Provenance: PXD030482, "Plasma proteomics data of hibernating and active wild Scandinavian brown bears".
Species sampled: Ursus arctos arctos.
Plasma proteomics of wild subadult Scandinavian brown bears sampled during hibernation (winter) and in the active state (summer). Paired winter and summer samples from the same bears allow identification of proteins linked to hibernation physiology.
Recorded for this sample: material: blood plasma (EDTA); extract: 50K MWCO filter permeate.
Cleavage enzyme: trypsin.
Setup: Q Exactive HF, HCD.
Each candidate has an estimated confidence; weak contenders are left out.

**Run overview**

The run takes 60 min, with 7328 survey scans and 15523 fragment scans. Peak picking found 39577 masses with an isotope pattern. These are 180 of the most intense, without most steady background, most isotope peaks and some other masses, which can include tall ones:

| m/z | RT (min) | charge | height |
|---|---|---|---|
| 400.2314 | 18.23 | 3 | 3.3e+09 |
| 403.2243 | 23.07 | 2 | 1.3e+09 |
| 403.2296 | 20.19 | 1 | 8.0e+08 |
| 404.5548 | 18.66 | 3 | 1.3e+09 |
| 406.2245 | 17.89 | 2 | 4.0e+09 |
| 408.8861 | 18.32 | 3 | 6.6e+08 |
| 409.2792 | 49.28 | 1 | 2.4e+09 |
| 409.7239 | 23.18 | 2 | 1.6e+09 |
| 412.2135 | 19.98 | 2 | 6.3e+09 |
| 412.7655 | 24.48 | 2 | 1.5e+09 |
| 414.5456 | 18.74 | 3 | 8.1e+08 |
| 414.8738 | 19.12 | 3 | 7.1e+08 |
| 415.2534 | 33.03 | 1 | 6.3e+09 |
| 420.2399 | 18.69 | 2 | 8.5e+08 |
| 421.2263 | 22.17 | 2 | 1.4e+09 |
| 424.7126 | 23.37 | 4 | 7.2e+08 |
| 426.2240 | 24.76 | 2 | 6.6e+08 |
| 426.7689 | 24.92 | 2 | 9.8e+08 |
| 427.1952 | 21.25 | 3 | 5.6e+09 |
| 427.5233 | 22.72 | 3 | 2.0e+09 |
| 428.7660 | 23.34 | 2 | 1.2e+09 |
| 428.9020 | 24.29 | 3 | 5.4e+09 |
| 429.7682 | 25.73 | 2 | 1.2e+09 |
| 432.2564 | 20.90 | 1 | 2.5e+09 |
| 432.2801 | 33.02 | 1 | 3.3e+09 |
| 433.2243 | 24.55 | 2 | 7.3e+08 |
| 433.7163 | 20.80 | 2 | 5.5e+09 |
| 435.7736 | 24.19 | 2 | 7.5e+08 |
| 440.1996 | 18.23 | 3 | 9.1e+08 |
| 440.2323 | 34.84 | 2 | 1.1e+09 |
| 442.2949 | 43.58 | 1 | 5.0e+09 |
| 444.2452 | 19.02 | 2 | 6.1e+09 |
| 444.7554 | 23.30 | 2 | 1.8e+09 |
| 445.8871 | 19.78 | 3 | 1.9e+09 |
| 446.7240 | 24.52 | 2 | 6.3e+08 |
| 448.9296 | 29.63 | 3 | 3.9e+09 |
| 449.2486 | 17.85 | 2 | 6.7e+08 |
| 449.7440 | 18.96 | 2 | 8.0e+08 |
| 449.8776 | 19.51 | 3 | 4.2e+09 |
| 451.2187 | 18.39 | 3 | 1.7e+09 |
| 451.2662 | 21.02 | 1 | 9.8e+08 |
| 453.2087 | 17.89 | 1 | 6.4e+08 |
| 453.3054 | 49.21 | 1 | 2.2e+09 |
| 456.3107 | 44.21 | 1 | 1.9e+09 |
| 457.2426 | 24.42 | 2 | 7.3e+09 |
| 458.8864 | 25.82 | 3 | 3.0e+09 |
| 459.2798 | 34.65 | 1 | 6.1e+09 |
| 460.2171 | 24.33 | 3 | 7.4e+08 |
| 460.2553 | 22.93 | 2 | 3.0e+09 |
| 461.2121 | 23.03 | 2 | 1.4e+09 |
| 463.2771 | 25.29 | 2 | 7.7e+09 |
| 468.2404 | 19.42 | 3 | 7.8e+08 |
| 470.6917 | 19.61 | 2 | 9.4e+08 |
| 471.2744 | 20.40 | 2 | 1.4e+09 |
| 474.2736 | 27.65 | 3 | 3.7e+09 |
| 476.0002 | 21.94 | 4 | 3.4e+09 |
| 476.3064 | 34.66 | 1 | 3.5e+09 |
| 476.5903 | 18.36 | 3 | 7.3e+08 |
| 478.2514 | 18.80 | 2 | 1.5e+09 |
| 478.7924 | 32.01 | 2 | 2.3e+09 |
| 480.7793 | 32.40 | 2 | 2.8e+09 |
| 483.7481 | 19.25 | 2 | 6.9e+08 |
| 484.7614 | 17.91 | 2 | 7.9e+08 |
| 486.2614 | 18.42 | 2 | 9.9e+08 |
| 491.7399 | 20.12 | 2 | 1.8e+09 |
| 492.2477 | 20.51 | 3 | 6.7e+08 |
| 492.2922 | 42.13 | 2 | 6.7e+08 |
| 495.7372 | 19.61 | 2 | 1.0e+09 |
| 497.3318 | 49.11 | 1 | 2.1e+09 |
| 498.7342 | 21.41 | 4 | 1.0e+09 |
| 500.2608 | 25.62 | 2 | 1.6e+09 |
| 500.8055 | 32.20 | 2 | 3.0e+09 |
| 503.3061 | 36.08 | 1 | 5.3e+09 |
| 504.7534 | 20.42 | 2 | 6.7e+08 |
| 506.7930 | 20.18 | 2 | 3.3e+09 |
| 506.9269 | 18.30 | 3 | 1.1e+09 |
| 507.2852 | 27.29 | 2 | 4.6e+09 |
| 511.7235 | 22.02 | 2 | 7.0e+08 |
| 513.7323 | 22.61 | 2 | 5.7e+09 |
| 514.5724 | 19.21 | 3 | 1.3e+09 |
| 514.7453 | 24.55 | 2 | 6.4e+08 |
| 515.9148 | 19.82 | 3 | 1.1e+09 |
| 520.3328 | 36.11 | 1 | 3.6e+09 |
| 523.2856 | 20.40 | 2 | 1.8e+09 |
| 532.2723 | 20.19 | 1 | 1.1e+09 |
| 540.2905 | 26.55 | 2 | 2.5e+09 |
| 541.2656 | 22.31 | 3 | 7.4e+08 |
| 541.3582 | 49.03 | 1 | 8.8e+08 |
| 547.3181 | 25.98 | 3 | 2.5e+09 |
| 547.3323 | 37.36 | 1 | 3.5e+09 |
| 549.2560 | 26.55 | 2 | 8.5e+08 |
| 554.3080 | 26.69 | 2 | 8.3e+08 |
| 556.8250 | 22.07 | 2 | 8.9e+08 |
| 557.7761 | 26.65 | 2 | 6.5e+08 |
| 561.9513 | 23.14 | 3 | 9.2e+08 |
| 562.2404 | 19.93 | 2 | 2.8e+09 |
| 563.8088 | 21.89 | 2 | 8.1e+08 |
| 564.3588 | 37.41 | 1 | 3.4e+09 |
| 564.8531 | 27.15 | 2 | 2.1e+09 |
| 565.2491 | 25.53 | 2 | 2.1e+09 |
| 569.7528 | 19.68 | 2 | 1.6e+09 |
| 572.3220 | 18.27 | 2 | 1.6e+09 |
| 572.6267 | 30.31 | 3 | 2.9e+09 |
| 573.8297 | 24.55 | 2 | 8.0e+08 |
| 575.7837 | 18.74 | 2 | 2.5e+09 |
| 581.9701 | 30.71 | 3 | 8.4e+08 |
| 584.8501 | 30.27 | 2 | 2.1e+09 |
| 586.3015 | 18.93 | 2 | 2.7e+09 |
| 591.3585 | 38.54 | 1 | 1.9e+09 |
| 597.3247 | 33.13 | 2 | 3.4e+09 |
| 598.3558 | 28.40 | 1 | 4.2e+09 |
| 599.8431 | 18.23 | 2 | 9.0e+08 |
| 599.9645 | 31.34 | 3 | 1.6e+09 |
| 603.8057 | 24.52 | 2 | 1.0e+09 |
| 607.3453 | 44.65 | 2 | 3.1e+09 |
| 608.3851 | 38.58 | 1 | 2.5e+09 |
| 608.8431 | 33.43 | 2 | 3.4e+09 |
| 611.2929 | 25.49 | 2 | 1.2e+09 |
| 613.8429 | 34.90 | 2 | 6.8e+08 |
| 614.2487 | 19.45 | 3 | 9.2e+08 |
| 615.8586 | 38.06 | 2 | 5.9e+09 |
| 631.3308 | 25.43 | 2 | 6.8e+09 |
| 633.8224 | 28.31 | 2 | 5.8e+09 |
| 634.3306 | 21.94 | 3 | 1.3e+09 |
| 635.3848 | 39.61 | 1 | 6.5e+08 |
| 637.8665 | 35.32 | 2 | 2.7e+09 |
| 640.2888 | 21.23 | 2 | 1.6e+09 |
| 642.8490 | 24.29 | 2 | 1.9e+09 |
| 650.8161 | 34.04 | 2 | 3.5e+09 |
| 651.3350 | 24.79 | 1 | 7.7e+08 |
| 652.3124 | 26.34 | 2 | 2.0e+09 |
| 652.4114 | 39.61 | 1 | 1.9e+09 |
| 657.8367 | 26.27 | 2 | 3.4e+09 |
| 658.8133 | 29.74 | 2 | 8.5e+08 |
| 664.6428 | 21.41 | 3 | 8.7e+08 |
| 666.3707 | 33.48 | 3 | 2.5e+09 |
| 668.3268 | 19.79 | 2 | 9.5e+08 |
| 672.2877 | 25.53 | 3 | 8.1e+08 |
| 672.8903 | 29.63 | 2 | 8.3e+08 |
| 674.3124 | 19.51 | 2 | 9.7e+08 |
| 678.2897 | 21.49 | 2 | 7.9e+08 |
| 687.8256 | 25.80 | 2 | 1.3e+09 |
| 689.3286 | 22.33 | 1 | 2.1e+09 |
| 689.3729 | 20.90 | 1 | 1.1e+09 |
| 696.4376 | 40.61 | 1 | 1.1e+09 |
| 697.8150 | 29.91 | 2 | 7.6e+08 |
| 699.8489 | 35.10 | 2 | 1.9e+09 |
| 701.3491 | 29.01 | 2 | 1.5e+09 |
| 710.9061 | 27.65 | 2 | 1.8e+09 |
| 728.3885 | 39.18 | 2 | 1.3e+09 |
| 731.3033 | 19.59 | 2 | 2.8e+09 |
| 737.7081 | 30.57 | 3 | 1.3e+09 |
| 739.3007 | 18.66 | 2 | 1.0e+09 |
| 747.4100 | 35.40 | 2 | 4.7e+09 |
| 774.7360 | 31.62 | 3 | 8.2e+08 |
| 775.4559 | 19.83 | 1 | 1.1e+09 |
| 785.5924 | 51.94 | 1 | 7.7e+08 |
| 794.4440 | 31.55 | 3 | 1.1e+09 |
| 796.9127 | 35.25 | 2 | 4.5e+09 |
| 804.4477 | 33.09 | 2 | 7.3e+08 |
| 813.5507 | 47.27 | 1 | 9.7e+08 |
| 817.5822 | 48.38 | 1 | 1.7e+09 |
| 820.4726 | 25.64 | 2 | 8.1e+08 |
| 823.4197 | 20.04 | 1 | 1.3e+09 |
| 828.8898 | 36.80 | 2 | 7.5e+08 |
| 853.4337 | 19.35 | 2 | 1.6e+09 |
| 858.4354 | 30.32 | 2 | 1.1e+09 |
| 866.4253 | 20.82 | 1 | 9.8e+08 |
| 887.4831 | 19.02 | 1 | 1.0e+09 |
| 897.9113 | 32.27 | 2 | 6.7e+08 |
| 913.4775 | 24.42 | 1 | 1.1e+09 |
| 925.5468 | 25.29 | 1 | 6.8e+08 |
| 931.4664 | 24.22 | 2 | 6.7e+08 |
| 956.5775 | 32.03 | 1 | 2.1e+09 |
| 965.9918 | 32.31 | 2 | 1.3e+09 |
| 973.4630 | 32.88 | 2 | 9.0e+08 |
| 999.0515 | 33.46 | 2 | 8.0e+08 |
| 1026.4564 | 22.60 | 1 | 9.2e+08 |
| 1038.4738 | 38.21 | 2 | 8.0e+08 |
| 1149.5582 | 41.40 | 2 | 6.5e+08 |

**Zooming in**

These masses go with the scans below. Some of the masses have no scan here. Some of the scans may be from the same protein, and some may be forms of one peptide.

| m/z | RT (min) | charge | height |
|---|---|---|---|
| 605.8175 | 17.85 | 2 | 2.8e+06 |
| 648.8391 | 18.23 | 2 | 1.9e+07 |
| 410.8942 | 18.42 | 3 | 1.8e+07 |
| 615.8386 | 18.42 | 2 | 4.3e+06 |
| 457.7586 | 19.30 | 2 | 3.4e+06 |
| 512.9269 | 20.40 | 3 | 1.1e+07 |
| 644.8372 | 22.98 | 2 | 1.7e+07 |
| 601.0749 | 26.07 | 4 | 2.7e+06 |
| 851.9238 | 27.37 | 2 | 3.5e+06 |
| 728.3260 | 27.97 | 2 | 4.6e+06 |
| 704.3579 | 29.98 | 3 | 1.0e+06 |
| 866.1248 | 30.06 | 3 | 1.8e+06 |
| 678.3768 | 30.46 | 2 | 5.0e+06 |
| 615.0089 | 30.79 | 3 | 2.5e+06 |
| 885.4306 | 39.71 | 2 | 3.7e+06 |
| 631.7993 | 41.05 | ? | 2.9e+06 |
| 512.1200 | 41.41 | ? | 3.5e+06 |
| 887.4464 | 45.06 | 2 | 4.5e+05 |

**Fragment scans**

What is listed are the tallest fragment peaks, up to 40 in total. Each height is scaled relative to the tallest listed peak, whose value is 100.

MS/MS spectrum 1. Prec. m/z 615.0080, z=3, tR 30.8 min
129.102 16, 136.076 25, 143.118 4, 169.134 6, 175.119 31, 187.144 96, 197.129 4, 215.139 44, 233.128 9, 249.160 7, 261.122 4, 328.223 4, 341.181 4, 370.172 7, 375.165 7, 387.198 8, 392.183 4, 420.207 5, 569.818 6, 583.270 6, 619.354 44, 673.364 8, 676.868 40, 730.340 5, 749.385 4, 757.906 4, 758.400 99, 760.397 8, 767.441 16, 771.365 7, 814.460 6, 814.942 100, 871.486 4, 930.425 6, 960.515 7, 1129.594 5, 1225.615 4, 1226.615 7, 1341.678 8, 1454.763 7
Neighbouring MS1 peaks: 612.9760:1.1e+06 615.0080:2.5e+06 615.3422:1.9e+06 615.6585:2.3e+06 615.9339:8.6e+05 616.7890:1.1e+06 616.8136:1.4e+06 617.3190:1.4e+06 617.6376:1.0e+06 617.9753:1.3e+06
Interpretation: TLIYDVNTRPLGIPDR, 75%
Peak identities:
ion	m/z
y1	175.12
y3	387.20
y7	767.44
y10²⁺	569.82
y11²⁺	619.35
y12²⁺	676.87
y13²⁺	758.40
y14²⁺	814.94
y15²⁺	871.49
b2	215.14
b3	328.22
y3-NH3	370.17
b2-H2O	197.13
a2	187.14
int IYD	392.18
imm. Y	136.08

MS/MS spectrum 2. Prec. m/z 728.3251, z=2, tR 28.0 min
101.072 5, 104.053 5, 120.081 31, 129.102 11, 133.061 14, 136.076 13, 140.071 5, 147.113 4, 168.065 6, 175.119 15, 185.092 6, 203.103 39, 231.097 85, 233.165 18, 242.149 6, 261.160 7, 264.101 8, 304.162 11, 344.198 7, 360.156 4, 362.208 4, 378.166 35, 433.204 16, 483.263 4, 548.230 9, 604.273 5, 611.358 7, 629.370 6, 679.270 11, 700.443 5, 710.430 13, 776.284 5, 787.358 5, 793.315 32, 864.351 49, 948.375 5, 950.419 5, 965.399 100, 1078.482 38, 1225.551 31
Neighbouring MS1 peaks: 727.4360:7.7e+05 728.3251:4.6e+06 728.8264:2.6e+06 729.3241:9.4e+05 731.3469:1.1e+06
Interpretation: TEFLTANMDEER, 99%
Peak identities:
ion	m/z
y1	175.12
y2	304.16
y3	433.20
y4	548.23
y5	679.27
y6	793.32
y7	864.35
y8	965.40
y9	1078.48
y10	1225.55
b2	231.10
b3	378.17
y6-NH3	776.28
y8-NH3	948.38
y10-H2O²⁺	604.27
b3-H2O	360.16
a2	203.10
int FL-CO	233.17
int FL	261.16
int FLT-H2O	344.20
int FLT	362.21
imm. M	104.05
imm. F	120.08

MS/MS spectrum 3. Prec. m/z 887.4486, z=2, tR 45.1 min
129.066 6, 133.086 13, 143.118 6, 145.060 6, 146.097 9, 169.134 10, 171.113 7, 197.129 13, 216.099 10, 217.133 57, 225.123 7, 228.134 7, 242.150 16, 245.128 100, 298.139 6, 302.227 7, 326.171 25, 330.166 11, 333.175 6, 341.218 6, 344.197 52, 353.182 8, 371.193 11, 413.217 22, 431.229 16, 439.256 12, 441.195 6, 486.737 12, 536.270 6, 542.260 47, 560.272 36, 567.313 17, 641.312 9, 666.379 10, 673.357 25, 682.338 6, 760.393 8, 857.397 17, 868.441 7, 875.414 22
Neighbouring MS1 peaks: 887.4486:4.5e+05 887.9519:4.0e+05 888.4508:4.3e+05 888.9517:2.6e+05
Interpretation: (+26)-AFVSELSDPVELQVAGS, 90%
Peak identities:
ion	m/z
y4	333.18
b2	245.13
b3	344.20
b4	431.23
b5	560.27
b6	673.36
b7	760.39
b8	875.41
y2-H2O	145.06
y3-H2O	216.10
b4-H2O	413.22
b5-H2O	542.26
b8-H2O	857.40
a2	217.13
int AG	129.07
int VA-CO	143.12
int PV-CO	169.13
int VA	171.11
int PV	197.13
int QV	228.13
int LQ	242.15
int PVE	326.17
int SEL	330.17
int LQV	341.22
int ELQ-H2O	353.18
int ELQ	371.19
int PVEL	439.26
int DPVE	441.20
int PVELQ	567.31
int PVELQV	666.38

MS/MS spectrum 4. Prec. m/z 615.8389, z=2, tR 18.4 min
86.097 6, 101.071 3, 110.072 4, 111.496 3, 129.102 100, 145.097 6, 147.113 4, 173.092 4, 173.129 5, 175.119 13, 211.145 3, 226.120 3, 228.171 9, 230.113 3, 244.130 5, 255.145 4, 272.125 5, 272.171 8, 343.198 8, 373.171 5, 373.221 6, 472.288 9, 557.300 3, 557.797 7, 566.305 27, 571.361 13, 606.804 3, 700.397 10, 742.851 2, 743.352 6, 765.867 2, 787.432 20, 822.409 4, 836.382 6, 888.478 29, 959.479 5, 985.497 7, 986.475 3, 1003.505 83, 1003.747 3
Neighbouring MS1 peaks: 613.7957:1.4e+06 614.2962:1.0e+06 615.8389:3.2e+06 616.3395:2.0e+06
Interpretation: VKDTSEVVTPR, 99%
Peak identities:
ion	m/z
y1	175.12
y2	272.17
y3	373.22
y4	472.29
y5	571.36
y6	700.40
y7	787.43
y8	888.48
y9	1003.51
y10²⁺	566.31
b2	228.17
b3	343.20
y2-NH3	255.15
y9-H2O	985.50
y9-NH3	986.48
y10-H2O²⁺	557.30
b2-NH3	211.15
int KD	244.13

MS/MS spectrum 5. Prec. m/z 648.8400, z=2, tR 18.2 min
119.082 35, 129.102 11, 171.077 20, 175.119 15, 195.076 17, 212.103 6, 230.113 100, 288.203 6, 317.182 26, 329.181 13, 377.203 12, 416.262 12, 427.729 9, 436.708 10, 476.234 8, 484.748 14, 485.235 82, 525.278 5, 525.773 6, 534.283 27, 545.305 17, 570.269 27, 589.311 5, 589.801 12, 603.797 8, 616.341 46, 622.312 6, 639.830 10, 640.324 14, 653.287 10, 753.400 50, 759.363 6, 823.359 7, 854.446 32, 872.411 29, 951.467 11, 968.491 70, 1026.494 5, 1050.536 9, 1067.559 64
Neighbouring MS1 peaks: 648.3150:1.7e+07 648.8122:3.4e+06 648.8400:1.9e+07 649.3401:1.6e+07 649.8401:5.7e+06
Interpretation: TQVNTHAEQLR, 90%
Peak identities:
ion	m/z
y1	175.12
y2	288.20
y3	416.26
y4	545.31
y5	616.34
y6	753.40
y6²⁺	377.20
y7	854.45
y7²⁺	427.73
y8	968.49
y8²⁺	484.75
y9	1067.56
y9²⁺	534.28
b2	230.11
b3	329.18
y8-NH3	951.47
y8-NH3²⁺	476.23
y9-NH3	1050.54
y9-H2O²⁺	525.28
y9-NH3²⁺	525.77
y10-H2O²⁺	589.31
y10-NH3²⁺	589.80
b2-H2O	212.10
parent-H2O²⁺	639.83
parent-NH3²⁺	640.32

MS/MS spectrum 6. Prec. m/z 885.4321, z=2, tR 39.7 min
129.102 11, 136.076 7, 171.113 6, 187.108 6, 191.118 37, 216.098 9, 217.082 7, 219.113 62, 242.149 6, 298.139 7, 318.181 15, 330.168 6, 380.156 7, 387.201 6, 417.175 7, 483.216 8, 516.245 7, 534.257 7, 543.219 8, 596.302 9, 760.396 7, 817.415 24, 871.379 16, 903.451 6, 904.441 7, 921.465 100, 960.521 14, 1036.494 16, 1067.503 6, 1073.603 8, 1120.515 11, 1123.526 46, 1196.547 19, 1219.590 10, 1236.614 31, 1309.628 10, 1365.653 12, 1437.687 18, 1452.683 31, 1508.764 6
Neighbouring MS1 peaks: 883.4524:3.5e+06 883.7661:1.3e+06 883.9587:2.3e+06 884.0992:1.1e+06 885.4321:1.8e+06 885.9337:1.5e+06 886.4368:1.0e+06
Interpretation: AFVSELSDPVELQVAGS with a sodium ion in place of a proton (+21.982 Da); the site is not settled, 90%
Peak identities:
ion	m/z
y9	921.47
y10	1036.49
y11	1123.53
y12	1236.61
y13	1365.65
y14	1452.68
b2	219.11
b3	318.18
b5	534.26
b11	1196.55
b12	1309.63
b13	1437.69
y3-H2O	216.10
y9-H2O	903.45
y9-NH3	904.44
y12-NH3	1219.59
b4-H2O	387.20
b5-H2O	516.25
a2	191.12
int VA	171.11
int VS	187.11
int SE	217.08
int LQ	242.15
int SEL	330.17

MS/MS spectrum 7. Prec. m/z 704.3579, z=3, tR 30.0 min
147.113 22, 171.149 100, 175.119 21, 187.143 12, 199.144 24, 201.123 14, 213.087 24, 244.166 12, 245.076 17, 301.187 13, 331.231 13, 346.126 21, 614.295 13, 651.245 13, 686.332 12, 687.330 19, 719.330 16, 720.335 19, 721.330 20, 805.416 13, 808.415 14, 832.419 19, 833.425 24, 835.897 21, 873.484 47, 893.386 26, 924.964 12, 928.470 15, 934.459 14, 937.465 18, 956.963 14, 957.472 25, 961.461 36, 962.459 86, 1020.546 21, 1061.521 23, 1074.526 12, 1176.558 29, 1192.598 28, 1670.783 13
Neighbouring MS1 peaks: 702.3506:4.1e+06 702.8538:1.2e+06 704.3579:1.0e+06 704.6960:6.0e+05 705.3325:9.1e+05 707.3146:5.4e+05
Interpretation: VVGGKPAYM(ox)GDFPW(diox)QVAIK, 35%
Peak identities:
ion	m/z
y1	147.11
y3	331.23
y7	873.48
y8	1020.55
y10	1192.60
y14	1670.78
y14²⁺	835.90
y17²⁺	956.96
b2	199.14
y17-CH4SO²⁺	924.96
a2	171.15
int PW(diox)QVA	614.30
int PAYM(ox)GD	651.25
y17²⁺ 13C	957.47

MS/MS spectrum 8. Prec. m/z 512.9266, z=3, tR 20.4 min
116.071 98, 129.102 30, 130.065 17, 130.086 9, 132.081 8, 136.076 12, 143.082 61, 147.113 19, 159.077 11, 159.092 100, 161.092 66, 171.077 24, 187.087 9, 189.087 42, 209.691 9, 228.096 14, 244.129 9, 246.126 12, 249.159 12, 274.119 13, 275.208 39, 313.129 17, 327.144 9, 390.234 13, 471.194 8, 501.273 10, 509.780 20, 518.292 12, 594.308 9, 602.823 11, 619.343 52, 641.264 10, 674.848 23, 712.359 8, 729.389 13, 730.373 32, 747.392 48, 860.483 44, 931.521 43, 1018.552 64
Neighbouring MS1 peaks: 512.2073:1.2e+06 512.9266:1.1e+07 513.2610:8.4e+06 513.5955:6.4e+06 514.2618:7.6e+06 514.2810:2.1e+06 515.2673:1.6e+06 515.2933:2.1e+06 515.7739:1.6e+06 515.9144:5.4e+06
Interpretation: STGSWSALQTQDKK, 99%
Peak identities:
ion	m/z
y1	147.11
y2	275.21
y3	390.23
y4	518.29
y5	619.34
y6	747.39
y7	860.48
y8	931.52
y9	1018.55
y9²⁺	509.78
y10²⁺	602.82
y12²⁺	674.85
b2	189.09
y1-H2O	129.10
y1-NH3	130.09
y6-H2O	729.39
y6-NH3	730.37
y10-NH3²⁺	594.31
b2-H2O	171.08
b3-H2O	228.10
a2	161.09
int TG	159.08
int DK	244.13
int SW-CO	246.13
int SW	274.12
imm. W	159.09

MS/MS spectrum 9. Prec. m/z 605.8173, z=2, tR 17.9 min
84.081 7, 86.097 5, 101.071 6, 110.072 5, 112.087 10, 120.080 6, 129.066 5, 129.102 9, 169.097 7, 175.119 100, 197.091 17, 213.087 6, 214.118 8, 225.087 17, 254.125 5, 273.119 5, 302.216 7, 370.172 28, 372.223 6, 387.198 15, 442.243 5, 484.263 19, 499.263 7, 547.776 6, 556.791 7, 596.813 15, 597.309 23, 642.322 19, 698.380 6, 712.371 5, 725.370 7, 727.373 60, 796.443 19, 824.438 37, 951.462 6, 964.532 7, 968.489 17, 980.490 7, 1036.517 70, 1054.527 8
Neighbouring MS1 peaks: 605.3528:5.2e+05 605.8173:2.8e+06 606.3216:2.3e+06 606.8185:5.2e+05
Interpretation: VNNRPSGVPDR, 75%
Peak identities:
ion	m/z
y1	175.12
y3	387.20
y7	727.37
y8²⁺	442.24
y9²⁺	499.26
b2	214.12
b4	484.26
b7	725.37
b8	824.44
b10	1036.52
y2-NH3	273.12
y3-NH3	370.17
y9-NH3	980.49
y10-NH3²⁺	547.78
b2-NH3	197.09
a8	796.44
parent-H2O²⁺	596.81
parent-NH3²⁺	597.31
int PD	213.09
imm. R-NH3	112.09

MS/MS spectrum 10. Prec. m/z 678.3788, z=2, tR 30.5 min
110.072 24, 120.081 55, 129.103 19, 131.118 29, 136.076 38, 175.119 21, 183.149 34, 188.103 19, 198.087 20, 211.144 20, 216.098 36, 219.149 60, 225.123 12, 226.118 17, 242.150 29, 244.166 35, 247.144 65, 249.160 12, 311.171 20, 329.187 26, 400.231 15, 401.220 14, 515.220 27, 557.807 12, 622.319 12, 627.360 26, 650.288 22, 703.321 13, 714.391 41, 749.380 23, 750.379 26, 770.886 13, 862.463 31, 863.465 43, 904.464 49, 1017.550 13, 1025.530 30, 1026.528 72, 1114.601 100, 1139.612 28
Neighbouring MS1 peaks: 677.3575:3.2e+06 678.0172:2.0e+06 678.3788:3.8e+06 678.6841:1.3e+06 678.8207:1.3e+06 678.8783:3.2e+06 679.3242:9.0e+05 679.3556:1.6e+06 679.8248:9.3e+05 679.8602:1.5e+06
Interpretation: LQPLW(kyn)SGAVAPGR, 90%
Peak identities:
ion	m/z
y1	175.12
y4	400.23
y7	627.36
y8	714.39
y9	904.46
y10	1017.55
y11	1114.60
y11²⁺	557.81
b2	242.15
b2-NH3	225.12
int SGA-H2O	198.09
int SGA	216.10
int APG	226.12
int PLW(kyn)	401.22

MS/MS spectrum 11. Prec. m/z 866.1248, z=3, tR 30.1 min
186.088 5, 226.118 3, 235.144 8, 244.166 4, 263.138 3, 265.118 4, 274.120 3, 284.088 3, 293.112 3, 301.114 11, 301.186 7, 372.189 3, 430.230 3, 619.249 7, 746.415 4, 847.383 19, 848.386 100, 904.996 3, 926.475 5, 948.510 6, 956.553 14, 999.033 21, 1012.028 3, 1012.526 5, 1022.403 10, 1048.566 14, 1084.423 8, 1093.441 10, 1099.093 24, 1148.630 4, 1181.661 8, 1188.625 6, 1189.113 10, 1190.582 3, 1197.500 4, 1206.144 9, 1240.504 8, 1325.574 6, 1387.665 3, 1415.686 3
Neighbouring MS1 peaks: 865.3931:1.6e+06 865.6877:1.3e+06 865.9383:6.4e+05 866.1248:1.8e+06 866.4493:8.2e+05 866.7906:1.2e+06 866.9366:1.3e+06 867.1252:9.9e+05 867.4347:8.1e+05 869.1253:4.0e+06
Interpretation: GQDVTVTSTRPC(cam)IPQPLGLSSNIR, 90%
Peak identities:
ion	m/z
y7	746.42
y9	956.55
y11	1181.66
y16²⁺	905.00
y17²⁺	948.51
y18²⁺	999.03
y19²⁺	1048.57
y20²⁺	1099.09
y21²⁺	1148.63
y22²⁺	1206.14
b2	186.09
b3	301.11
b13	1415.69
b3-NH3	284.09

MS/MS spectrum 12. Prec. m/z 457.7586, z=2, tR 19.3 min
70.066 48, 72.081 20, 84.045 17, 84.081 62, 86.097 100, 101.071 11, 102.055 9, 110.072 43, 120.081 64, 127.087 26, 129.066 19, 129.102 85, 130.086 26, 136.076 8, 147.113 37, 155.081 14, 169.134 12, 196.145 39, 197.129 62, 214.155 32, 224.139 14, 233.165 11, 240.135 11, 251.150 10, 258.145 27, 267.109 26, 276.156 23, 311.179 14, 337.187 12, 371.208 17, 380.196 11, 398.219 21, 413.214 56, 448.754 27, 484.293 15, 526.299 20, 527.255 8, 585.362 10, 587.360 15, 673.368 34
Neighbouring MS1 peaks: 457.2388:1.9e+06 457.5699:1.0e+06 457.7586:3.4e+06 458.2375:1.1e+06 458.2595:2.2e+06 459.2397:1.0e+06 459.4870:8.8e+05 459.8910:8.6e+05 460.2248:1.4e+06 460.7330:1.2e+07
Interpretation: QIFIHEK, 99%
Peak identities:
ion	m/z
y1	147.11
y2	276.16
y3	413.21
y4	526.30
y5	673.37
y5²⁺	337.19
y1-H2O	129.10
y1-NH3	130.09
y2-H2O	258.15
b2-H2O	224.14
b3-H2O	371.21
b4-H2O	484.29
b5-H2O²⁺	311.18
a1	101.07
a2	214.16
parent-H2O²⁺	448.75
int IH	251.15
int HE	267.11
int IHE	380.20
int FIH	398.22
imm. E-H2O	84.05
imm. K-NH3	84.08
imm. L/I	86.10
imm. E	102.06
imm. H	110.07
imm. F	120.08

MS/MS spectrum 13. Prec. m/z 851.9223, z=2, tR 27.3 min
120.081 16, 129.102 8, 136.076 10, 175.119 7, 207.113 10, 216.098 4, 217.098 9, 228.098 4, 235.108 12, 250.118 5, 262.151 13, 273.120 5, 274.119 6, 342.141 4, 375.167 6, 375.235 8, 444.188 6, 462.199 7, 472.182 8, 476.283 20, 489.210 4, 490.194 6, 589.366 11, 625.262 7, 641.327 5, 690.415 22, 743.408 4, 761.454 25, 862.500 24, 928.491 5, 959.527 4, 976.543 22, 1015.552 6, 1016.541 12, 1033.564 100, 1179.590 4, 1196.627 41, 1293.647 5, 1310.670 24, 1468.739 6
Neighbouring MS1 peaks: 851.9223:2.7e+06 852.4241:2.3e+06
Interpretation: FSGTNYGNTATLTISR, 75%
Peak identities:
ion	m/z
y1	175.12
y2	262.15
y3	375.24
y4	476.28
y5	589.37
y6	690.42
y7	761.45
y8	862.50
y9	976.54
y10	1033.56
y11	1196.63
y12	1310.67
y14	1468.74
b2	235.11
y10-H2O	1015.55
y10-NH3	1016.54
y11-NH3	1179.59
y12-NH3	1293.65
b2-H2O	217.10
b3-H2O	274.12
b4-H2O	375.17
b5-H2O	489.21
b5-NH3	490.19
a2	207.11
int TN	216.10
int GTN	273.12
imm. F	120.08
imm. Y	136.08

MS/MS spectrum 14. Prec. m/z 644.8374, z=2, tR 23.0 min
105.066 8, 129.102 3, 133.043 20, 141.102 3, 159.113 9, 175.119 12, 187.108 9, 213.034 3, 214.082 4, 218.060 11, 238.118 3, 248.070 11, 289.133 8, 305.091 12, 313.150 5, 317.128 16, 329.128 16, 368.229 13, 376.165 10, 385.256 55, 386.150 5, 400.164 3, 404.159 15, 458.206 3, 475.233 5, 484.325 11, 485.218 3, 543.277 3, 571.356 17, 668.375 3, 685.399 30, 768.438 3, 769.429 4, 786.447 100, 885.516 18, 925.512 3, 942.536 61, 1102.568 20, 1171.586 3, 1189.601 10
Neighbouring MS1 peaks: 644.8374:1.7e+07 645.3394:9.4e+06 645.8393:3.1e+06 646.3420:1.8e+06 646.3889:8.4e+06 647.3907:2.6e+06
Interpretation: VSC(cam)GVTNSVPIR, 99%
Peak identities:
ion	m/z
y1	175.12
y3	385.26
y4	484.33
y5	571.36
y6	685.40
y7	786.45
y8	885.52
y9	942.54
y10	1102.57
y11	1189.60
b2	187.11
b4	404.16
y3-NH3	368.23
y6-NH3	668.38
y7-H2O	768.44
y9-NH3	925.51
y10-NH3²⁺	543.28
y11-H2O	1171.59
b3-H2O	329.13
b4-H2O	386.15
b5-H2O	485.22
a2	159.11
a4	376.17
int C(cam)G	218.06
int SC(cam)	248.07
int SC(cam)G	305.09
int C(cam)GV	317.13
imm. C(cam)	133.04

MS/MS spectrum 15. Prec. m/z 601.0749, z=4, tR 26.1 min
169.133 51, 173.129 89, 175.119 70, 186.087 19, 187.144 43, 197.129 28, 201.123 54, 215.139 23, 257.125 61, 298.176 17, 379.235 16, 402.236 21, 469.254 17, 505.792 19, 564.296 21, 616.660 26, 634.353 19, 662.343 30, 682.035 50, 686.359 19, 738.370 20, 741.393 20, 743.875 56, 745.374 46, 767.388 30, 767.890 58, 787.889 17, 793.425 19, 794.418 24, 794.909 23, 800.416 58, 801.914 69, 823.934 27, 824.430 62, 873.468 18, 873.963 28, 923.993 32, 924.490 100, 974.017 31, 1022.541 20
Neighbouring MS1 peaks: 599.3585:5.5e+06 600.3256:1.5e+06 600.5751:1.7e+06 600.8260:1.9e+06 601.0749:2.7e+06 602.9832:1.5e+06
Interpretation: AGQVPVTVIYKDTERPSGIPDR with an M+3 precursor, 90%
Peak identities:
ion	m/z
y1	175.12
y7	741.39
y10²⁺	564.30
y13²⁺	767.39
y14²⁺	823.93
y15²⁺	873.47
y16²⁺	923.99
b3	257.13
y13²⁺ 13C	767.89
y14²⁺ 13C	824.43
y15²⁺ 13C	873.96
y16²⁺ 13C	924.49

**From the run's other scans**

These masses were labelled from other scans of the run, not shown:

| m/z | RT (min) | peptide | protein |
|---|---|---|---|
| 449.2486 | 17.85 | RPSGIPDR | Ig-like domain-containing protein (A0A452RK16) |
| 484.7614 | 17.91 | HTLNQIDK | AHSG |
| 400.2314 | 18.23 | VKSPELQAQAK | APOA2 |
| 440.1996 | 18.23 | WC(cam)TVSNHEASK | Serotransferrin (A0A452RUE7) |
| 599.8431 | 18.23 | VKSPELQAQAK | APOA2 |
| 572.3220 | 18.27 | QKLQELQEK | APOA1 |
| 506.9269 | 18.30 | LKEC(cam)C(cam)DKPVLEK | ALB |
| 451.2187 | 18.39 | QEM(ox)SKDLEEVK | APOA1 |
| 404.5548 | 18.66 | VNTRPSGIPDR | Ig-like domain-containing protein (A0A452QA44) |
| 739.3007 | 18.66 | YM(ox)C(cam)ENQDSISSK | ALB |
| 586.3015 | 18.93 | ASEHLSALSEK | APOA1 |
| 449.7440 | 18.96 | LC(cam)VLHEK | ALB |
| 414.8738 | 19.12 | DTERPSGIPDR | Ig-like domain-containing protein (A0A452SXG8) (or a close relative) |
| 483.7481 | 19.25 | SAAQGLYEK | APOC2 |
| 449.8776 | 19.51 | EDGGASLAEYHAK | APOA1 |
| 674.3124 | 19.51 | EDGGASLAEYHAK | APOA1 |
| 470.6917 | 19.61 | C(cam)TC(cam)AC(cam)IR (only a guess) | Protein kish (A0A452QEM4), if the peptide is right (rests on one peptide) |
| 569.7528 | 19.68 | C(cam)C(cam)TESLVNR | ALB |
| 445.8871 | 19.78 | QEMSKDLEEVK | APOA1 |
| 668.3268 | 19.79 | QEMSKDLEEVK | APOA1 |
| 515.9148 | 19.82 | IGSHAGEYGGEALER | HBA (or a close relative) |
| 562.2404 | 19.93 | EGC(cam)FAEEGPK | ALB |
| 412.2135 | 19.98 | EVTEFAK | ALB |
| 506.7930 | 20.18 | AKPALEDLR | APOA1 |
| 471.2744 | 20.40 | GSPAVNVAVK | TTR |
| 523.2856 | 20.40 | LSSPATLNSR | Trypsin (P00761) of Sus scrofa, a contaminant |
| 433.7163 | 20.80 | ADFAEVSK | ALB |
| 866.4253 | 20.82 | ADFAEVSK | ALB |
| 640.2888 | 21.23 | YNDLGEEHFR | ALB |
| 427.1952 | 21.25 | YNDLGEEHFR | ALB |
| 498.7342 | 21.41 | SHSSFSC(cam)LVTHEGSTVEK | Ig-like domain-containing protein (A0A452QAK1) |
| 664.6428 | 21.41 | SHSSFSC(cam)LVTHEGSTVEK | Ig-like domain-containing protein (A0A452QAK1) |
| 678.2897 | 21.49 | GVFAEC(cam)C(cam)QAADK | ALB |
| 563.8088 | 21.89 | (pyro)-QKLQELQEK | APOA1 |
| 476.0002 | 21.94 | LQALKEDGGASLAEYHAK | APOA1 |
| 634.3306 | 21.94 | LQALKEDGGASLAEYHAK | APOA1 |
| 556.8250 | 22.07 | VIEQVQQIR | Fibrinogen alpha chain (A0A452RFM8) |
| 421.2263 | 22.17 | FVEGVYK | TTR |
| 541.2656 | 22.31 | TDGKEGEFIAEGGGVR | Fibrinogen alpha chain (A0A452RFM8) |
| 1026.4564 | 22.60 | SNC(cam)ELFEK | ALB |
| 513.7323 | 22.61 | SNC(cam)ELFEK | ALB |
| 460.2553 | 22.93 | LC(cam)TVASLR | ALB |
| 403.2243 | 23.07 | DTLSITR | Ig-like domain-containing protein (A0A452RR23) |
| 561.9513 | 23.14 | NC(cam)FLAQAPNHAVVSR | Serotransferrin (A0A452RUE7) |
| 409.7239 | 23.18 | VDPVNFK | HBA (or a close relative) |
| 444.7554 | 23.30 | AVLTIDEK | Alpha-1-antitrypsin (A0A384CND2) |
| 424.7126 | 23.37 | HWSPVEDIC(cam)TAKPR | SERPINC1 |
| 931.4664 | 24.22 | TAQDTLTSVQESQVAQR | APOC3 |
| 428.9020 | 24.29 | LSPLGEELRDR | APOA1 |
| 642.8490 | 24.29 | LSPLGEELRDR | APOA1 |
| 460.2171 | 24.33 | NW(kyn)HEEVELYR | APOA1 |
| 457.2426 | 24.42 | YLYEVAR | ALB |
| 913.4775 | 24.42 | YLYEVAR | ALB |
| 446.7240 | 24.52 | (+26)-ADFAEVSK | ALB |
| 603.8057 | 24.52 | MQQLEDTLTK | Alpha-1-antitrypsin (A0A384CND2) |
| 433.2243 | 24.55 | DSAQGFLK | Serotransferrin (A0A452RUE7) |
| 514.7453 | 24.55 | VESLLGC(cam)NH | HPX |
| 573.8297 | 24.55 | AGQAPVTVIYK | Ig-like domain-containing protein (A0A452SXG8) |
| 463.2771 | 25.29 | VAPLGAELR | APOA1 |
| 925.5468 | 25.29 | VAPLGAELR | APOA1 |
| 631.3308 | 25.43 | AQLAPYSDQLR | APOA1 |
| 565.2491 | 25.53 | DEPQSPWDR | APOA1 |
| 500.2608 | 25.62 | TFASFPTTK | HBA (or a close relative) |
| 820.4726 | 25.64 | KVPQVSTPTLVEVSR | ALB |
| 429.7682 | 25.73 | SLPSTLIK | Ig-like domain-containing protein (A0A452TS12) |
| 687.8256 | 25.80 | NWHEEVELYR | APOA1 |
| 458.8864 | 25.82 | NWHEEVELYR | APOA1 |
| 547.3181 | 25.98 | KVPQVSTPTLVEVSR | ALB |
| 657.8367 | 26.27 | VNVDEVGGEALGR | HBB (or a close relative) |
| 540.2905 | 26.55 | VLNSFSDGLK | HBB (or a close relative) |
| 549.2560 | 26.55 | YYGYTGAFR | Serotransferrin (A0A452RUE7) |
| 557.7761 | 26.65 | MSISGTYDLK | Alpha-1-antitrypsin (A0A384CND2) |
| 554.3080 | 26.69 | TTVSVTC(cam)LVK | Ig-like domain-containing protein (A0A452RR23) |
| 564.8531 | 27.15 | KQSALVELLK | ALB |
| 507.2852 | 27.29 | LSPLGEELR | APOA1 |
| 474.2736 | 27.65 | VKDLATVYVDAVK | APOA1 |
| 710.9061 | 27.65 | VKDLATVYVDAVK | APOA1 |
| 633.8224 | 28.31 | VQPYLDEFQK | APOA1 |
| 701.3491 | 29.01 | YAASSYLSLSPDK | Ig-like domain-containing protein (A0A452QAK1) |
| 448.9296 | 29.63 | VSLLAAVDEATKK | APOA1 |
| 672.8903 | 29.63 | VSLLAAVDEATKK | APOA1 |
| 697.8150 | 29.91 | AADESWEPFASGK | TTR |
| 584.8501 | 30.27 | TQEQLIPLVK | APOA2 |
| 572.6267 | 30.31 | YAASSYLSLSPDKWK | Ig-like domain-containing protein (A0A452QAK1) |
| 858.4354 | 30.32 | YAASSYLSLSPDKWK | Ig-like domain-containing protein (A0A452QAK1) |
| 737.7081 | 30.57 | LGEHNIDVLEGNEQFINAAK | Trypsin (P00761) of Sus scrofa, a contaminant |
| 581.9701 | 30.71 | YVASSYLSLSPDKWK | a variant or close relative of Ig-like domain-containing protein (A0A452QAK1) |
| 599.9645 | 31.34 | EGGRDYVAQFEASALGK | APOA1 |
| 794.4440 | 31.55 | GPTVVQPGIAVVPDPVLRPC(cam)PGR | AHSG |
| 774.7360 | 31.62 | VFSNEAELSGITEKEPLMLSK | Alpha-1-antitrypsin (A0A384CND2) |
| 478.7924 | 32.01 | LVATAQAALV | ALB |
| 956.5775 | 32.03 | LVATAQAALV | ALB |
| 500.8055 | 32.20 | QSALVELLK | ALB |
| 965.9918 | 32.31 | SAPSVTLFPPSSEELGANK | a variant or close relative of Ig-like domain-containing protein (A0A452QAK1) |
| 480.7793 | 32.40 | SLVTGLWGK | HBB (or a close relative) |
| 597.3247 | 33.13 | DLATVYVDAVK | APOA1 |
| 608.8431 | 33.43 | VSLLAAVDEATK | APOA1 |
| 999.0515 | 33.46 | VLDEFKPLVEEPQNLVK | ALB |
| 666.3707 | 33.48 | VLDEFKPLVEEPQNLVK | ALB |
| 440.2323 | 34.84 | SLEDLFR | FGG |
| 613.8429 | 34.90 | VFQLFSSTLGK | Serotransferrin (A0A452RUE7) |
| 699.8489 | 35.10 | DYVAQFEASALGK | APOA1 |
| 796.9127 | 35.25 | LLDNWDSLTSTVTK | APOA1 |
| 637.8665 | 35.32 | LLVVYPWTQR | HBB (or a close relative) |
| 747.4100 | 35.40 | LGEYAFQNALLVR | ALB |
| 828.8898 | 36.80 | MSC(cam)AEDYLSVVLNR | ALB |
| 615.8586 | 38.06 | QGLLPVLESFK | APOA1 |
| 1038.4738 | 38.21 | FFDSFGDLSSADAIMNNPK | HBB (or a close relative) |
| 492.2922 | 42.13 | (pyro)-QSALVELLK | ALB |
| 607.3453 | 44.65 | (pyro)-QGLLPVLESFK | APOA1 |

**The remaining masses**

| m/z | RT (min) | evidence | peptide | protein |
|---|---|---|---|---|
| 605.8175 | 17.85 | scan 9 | VNNRPSGVPDR (uncertain) | - |
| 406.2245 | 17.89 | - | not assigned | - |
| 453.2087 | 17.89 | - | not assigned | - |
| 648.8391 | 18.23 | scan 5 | TQVNTHAEQLR | APOA1 |
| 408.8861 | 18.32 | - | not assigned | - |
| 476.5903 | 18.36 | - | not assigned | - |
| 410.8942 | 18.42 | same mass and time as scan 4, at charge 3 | VKDTSEVVTPR | CFB |
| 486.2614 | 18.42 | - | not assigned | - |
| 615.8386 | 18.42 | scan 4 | VKDTSEVVTPR | CFB |
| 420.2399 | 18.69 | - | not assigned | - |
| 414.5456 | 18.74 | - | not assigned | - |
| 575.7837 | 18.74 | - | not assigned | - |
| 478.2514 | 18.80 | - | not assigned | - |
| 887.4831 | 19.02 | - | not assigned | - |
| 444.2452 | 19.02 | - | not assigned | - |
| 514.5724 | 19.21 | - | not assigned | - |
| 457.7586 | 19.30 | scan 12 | QIFIHEK | CFI |
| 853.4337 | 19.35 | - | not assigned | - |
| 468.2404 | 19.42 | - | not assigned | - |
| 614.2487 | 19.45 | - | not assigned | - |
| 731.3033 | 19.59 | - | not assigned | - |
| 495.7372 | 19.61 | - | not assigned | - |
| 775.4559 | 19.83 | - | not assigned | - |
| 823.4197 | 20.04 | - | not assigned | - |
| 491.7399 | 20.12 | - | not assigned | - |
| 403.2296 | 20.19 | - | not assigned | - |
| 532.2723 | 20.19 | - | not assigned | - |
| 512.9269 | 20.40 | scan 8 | STGSWSALQTQDKK | CFB |
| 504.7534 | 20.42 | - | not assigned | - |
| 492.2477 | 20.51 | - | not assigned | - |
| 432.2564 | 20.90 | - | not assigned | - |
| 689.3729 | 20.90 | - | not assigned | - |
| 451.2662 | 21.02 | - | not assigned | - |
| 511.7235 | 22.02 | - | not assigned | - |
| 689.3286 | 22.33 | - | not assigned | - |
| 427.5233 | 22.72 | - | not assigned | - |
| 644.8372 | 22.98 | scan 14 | VSC(cam)GVTNSVPIR | CFI |
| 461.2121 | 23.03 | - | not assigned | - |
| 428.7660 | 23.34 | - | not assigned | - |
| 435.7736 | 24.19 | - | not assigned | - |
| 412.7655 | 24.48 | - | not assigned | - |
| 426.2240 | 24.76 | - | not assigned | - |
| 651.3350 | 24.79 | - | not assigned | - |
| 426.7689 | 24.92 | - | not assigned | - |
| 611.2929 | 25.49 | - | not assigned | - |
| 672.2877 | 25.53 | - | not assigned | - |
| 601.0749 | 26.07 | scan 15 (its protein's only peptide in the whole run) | AGQVPVTVIYKDTERPSGIPDR with an M+3 precursor | Immunoglobulin V-set domain-containing protein (A0A452QCG7) (rests on one peptide) |
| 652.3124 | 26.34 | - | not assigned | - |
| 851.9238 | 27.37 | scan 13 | FSGTNYGNTATLTISR (uncertain) | - |
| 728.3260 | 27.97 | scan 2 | TEFLTANMDEER | CFI |
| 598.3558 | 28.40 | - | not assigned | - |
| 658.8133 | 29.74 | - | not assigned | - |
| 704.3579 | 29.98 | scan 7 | VVGGKPAYM(ox)GDFPW(diox)QVAIK (only a guess) | CFI, if the peptide is right |
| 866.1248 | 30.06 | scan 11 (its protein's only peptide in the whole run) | GQDVTVTSTRPC(cam)IPQPLGLSSNIR | Complement component C7 (A0A384C8U8) (rests on one peptide) |
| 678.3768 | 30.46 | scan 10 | LQPLW(kyn)SGAVAPGR | A1BG |
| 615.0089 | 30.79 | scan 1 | TLIYDVNTRPLGIPDR (uncertain) | - |
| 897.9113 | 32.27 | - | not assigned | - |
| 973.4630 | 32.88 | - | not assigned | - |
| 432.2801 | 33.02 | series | probably a PEG-type polymer or detergent, one of a series with steps of C2H4O | - |
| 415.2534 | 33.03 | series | probably a PEG-type polymer or detergent, one of a series with steps of C2H4O | - |
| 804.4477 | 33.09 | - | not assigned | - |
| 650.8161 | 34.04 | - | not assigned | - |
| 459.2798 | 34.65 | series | probably a PEG-type polymer or detergent, one of a series with steps of C2H4O | - |
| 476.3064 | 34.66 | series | probably a PEG-type polymer or detergent, one of a series with steps of C2H4O | - |
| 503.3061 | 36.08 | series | probably a PEG-type polymer or detergent, one of a series with steps of C2H4O | - |
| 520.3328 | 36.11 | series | probably a PEG-type polymer or detergent, one of a series with steps of C2H4O | - |
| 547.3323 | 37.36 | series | probably a PEG-type polymer or detergent, one of a series with steps of C2H4O | - |
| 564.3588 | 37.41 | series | probably a PEG-type polymer or detergent, one of a series with steps of C2H4O | - |
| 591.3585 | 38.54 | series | probably a PEG-type polymer or detergent, one of a series with steps of C2H4O | - |
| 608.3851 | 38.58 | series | probably a PEG-type polymer or detergent, one of a series with steps of C2H4O | - |
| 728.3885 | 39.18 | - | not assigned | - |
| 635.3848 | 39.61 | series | probably a PEG-type polymer or detergent, one of a series with steps of C2H4O | - |
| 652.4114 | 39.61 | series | probably a PEG-type polymer or detergent, one of a series with steps of C2H4O | - |
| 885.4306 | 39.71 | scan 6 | AFVSELSDPVELQVAGS, carrying a sodium ion in place of a proton (+21.982 Da) at an undetermined site | A1BG |
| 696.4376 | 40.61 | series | probably a PEG-type polymer or detergent, one of a series with steps of C2H4O | - |
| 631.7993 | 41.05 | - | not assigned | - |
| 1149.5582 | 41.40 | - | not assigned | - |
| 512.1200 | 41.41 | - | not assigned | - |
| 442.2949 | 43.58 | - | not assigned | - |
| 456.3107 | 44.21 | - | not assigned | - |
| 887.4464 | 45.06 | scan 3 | (+26)-AFVSELSDPVELQVAGS | A1BG |
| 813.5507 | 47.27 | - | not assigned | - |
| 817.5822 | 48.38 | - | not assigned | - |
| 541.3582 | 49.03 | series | probably a PEG-type polymer or detergent, one of a series with steps of C2H4O | - |
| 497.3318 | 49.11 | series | probably a PEG-type polymer or detergent, one of a series with steps of C2H4O | - |
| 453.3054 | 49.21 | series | probably a PEG-type polymer or detergent, one of a series with steps of C2H4O | - |
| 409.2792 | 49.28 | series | probably a PEG-type polymer or detergent, one of a series with steps of C2H4O | - |
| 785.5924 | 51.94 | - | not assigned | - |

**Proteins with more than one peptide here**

- Scans 2, 12 and 14: 3 peptides of Complement factor I (CFI, A0A384BZQ7, Ursus maritimus). These scans cover residues 357-368, 378-389 and 466-472 of its 635 residues. Scan 7 may belong here too.
- Scans 3, 6 and 10: 2 peptides of Alpha-1-B glycoprotein (A1BG, A0A452RZP9, Ursus americanus). These scans cover residues 471-483 and 549-565 of its 565 residues.
- Scans 4 and 8: 2 peptides of Complement factor B (CFB, A0A452SH51, Ursus americanus). These scans cover residues 78-91 and 673-683 of its 768 residues.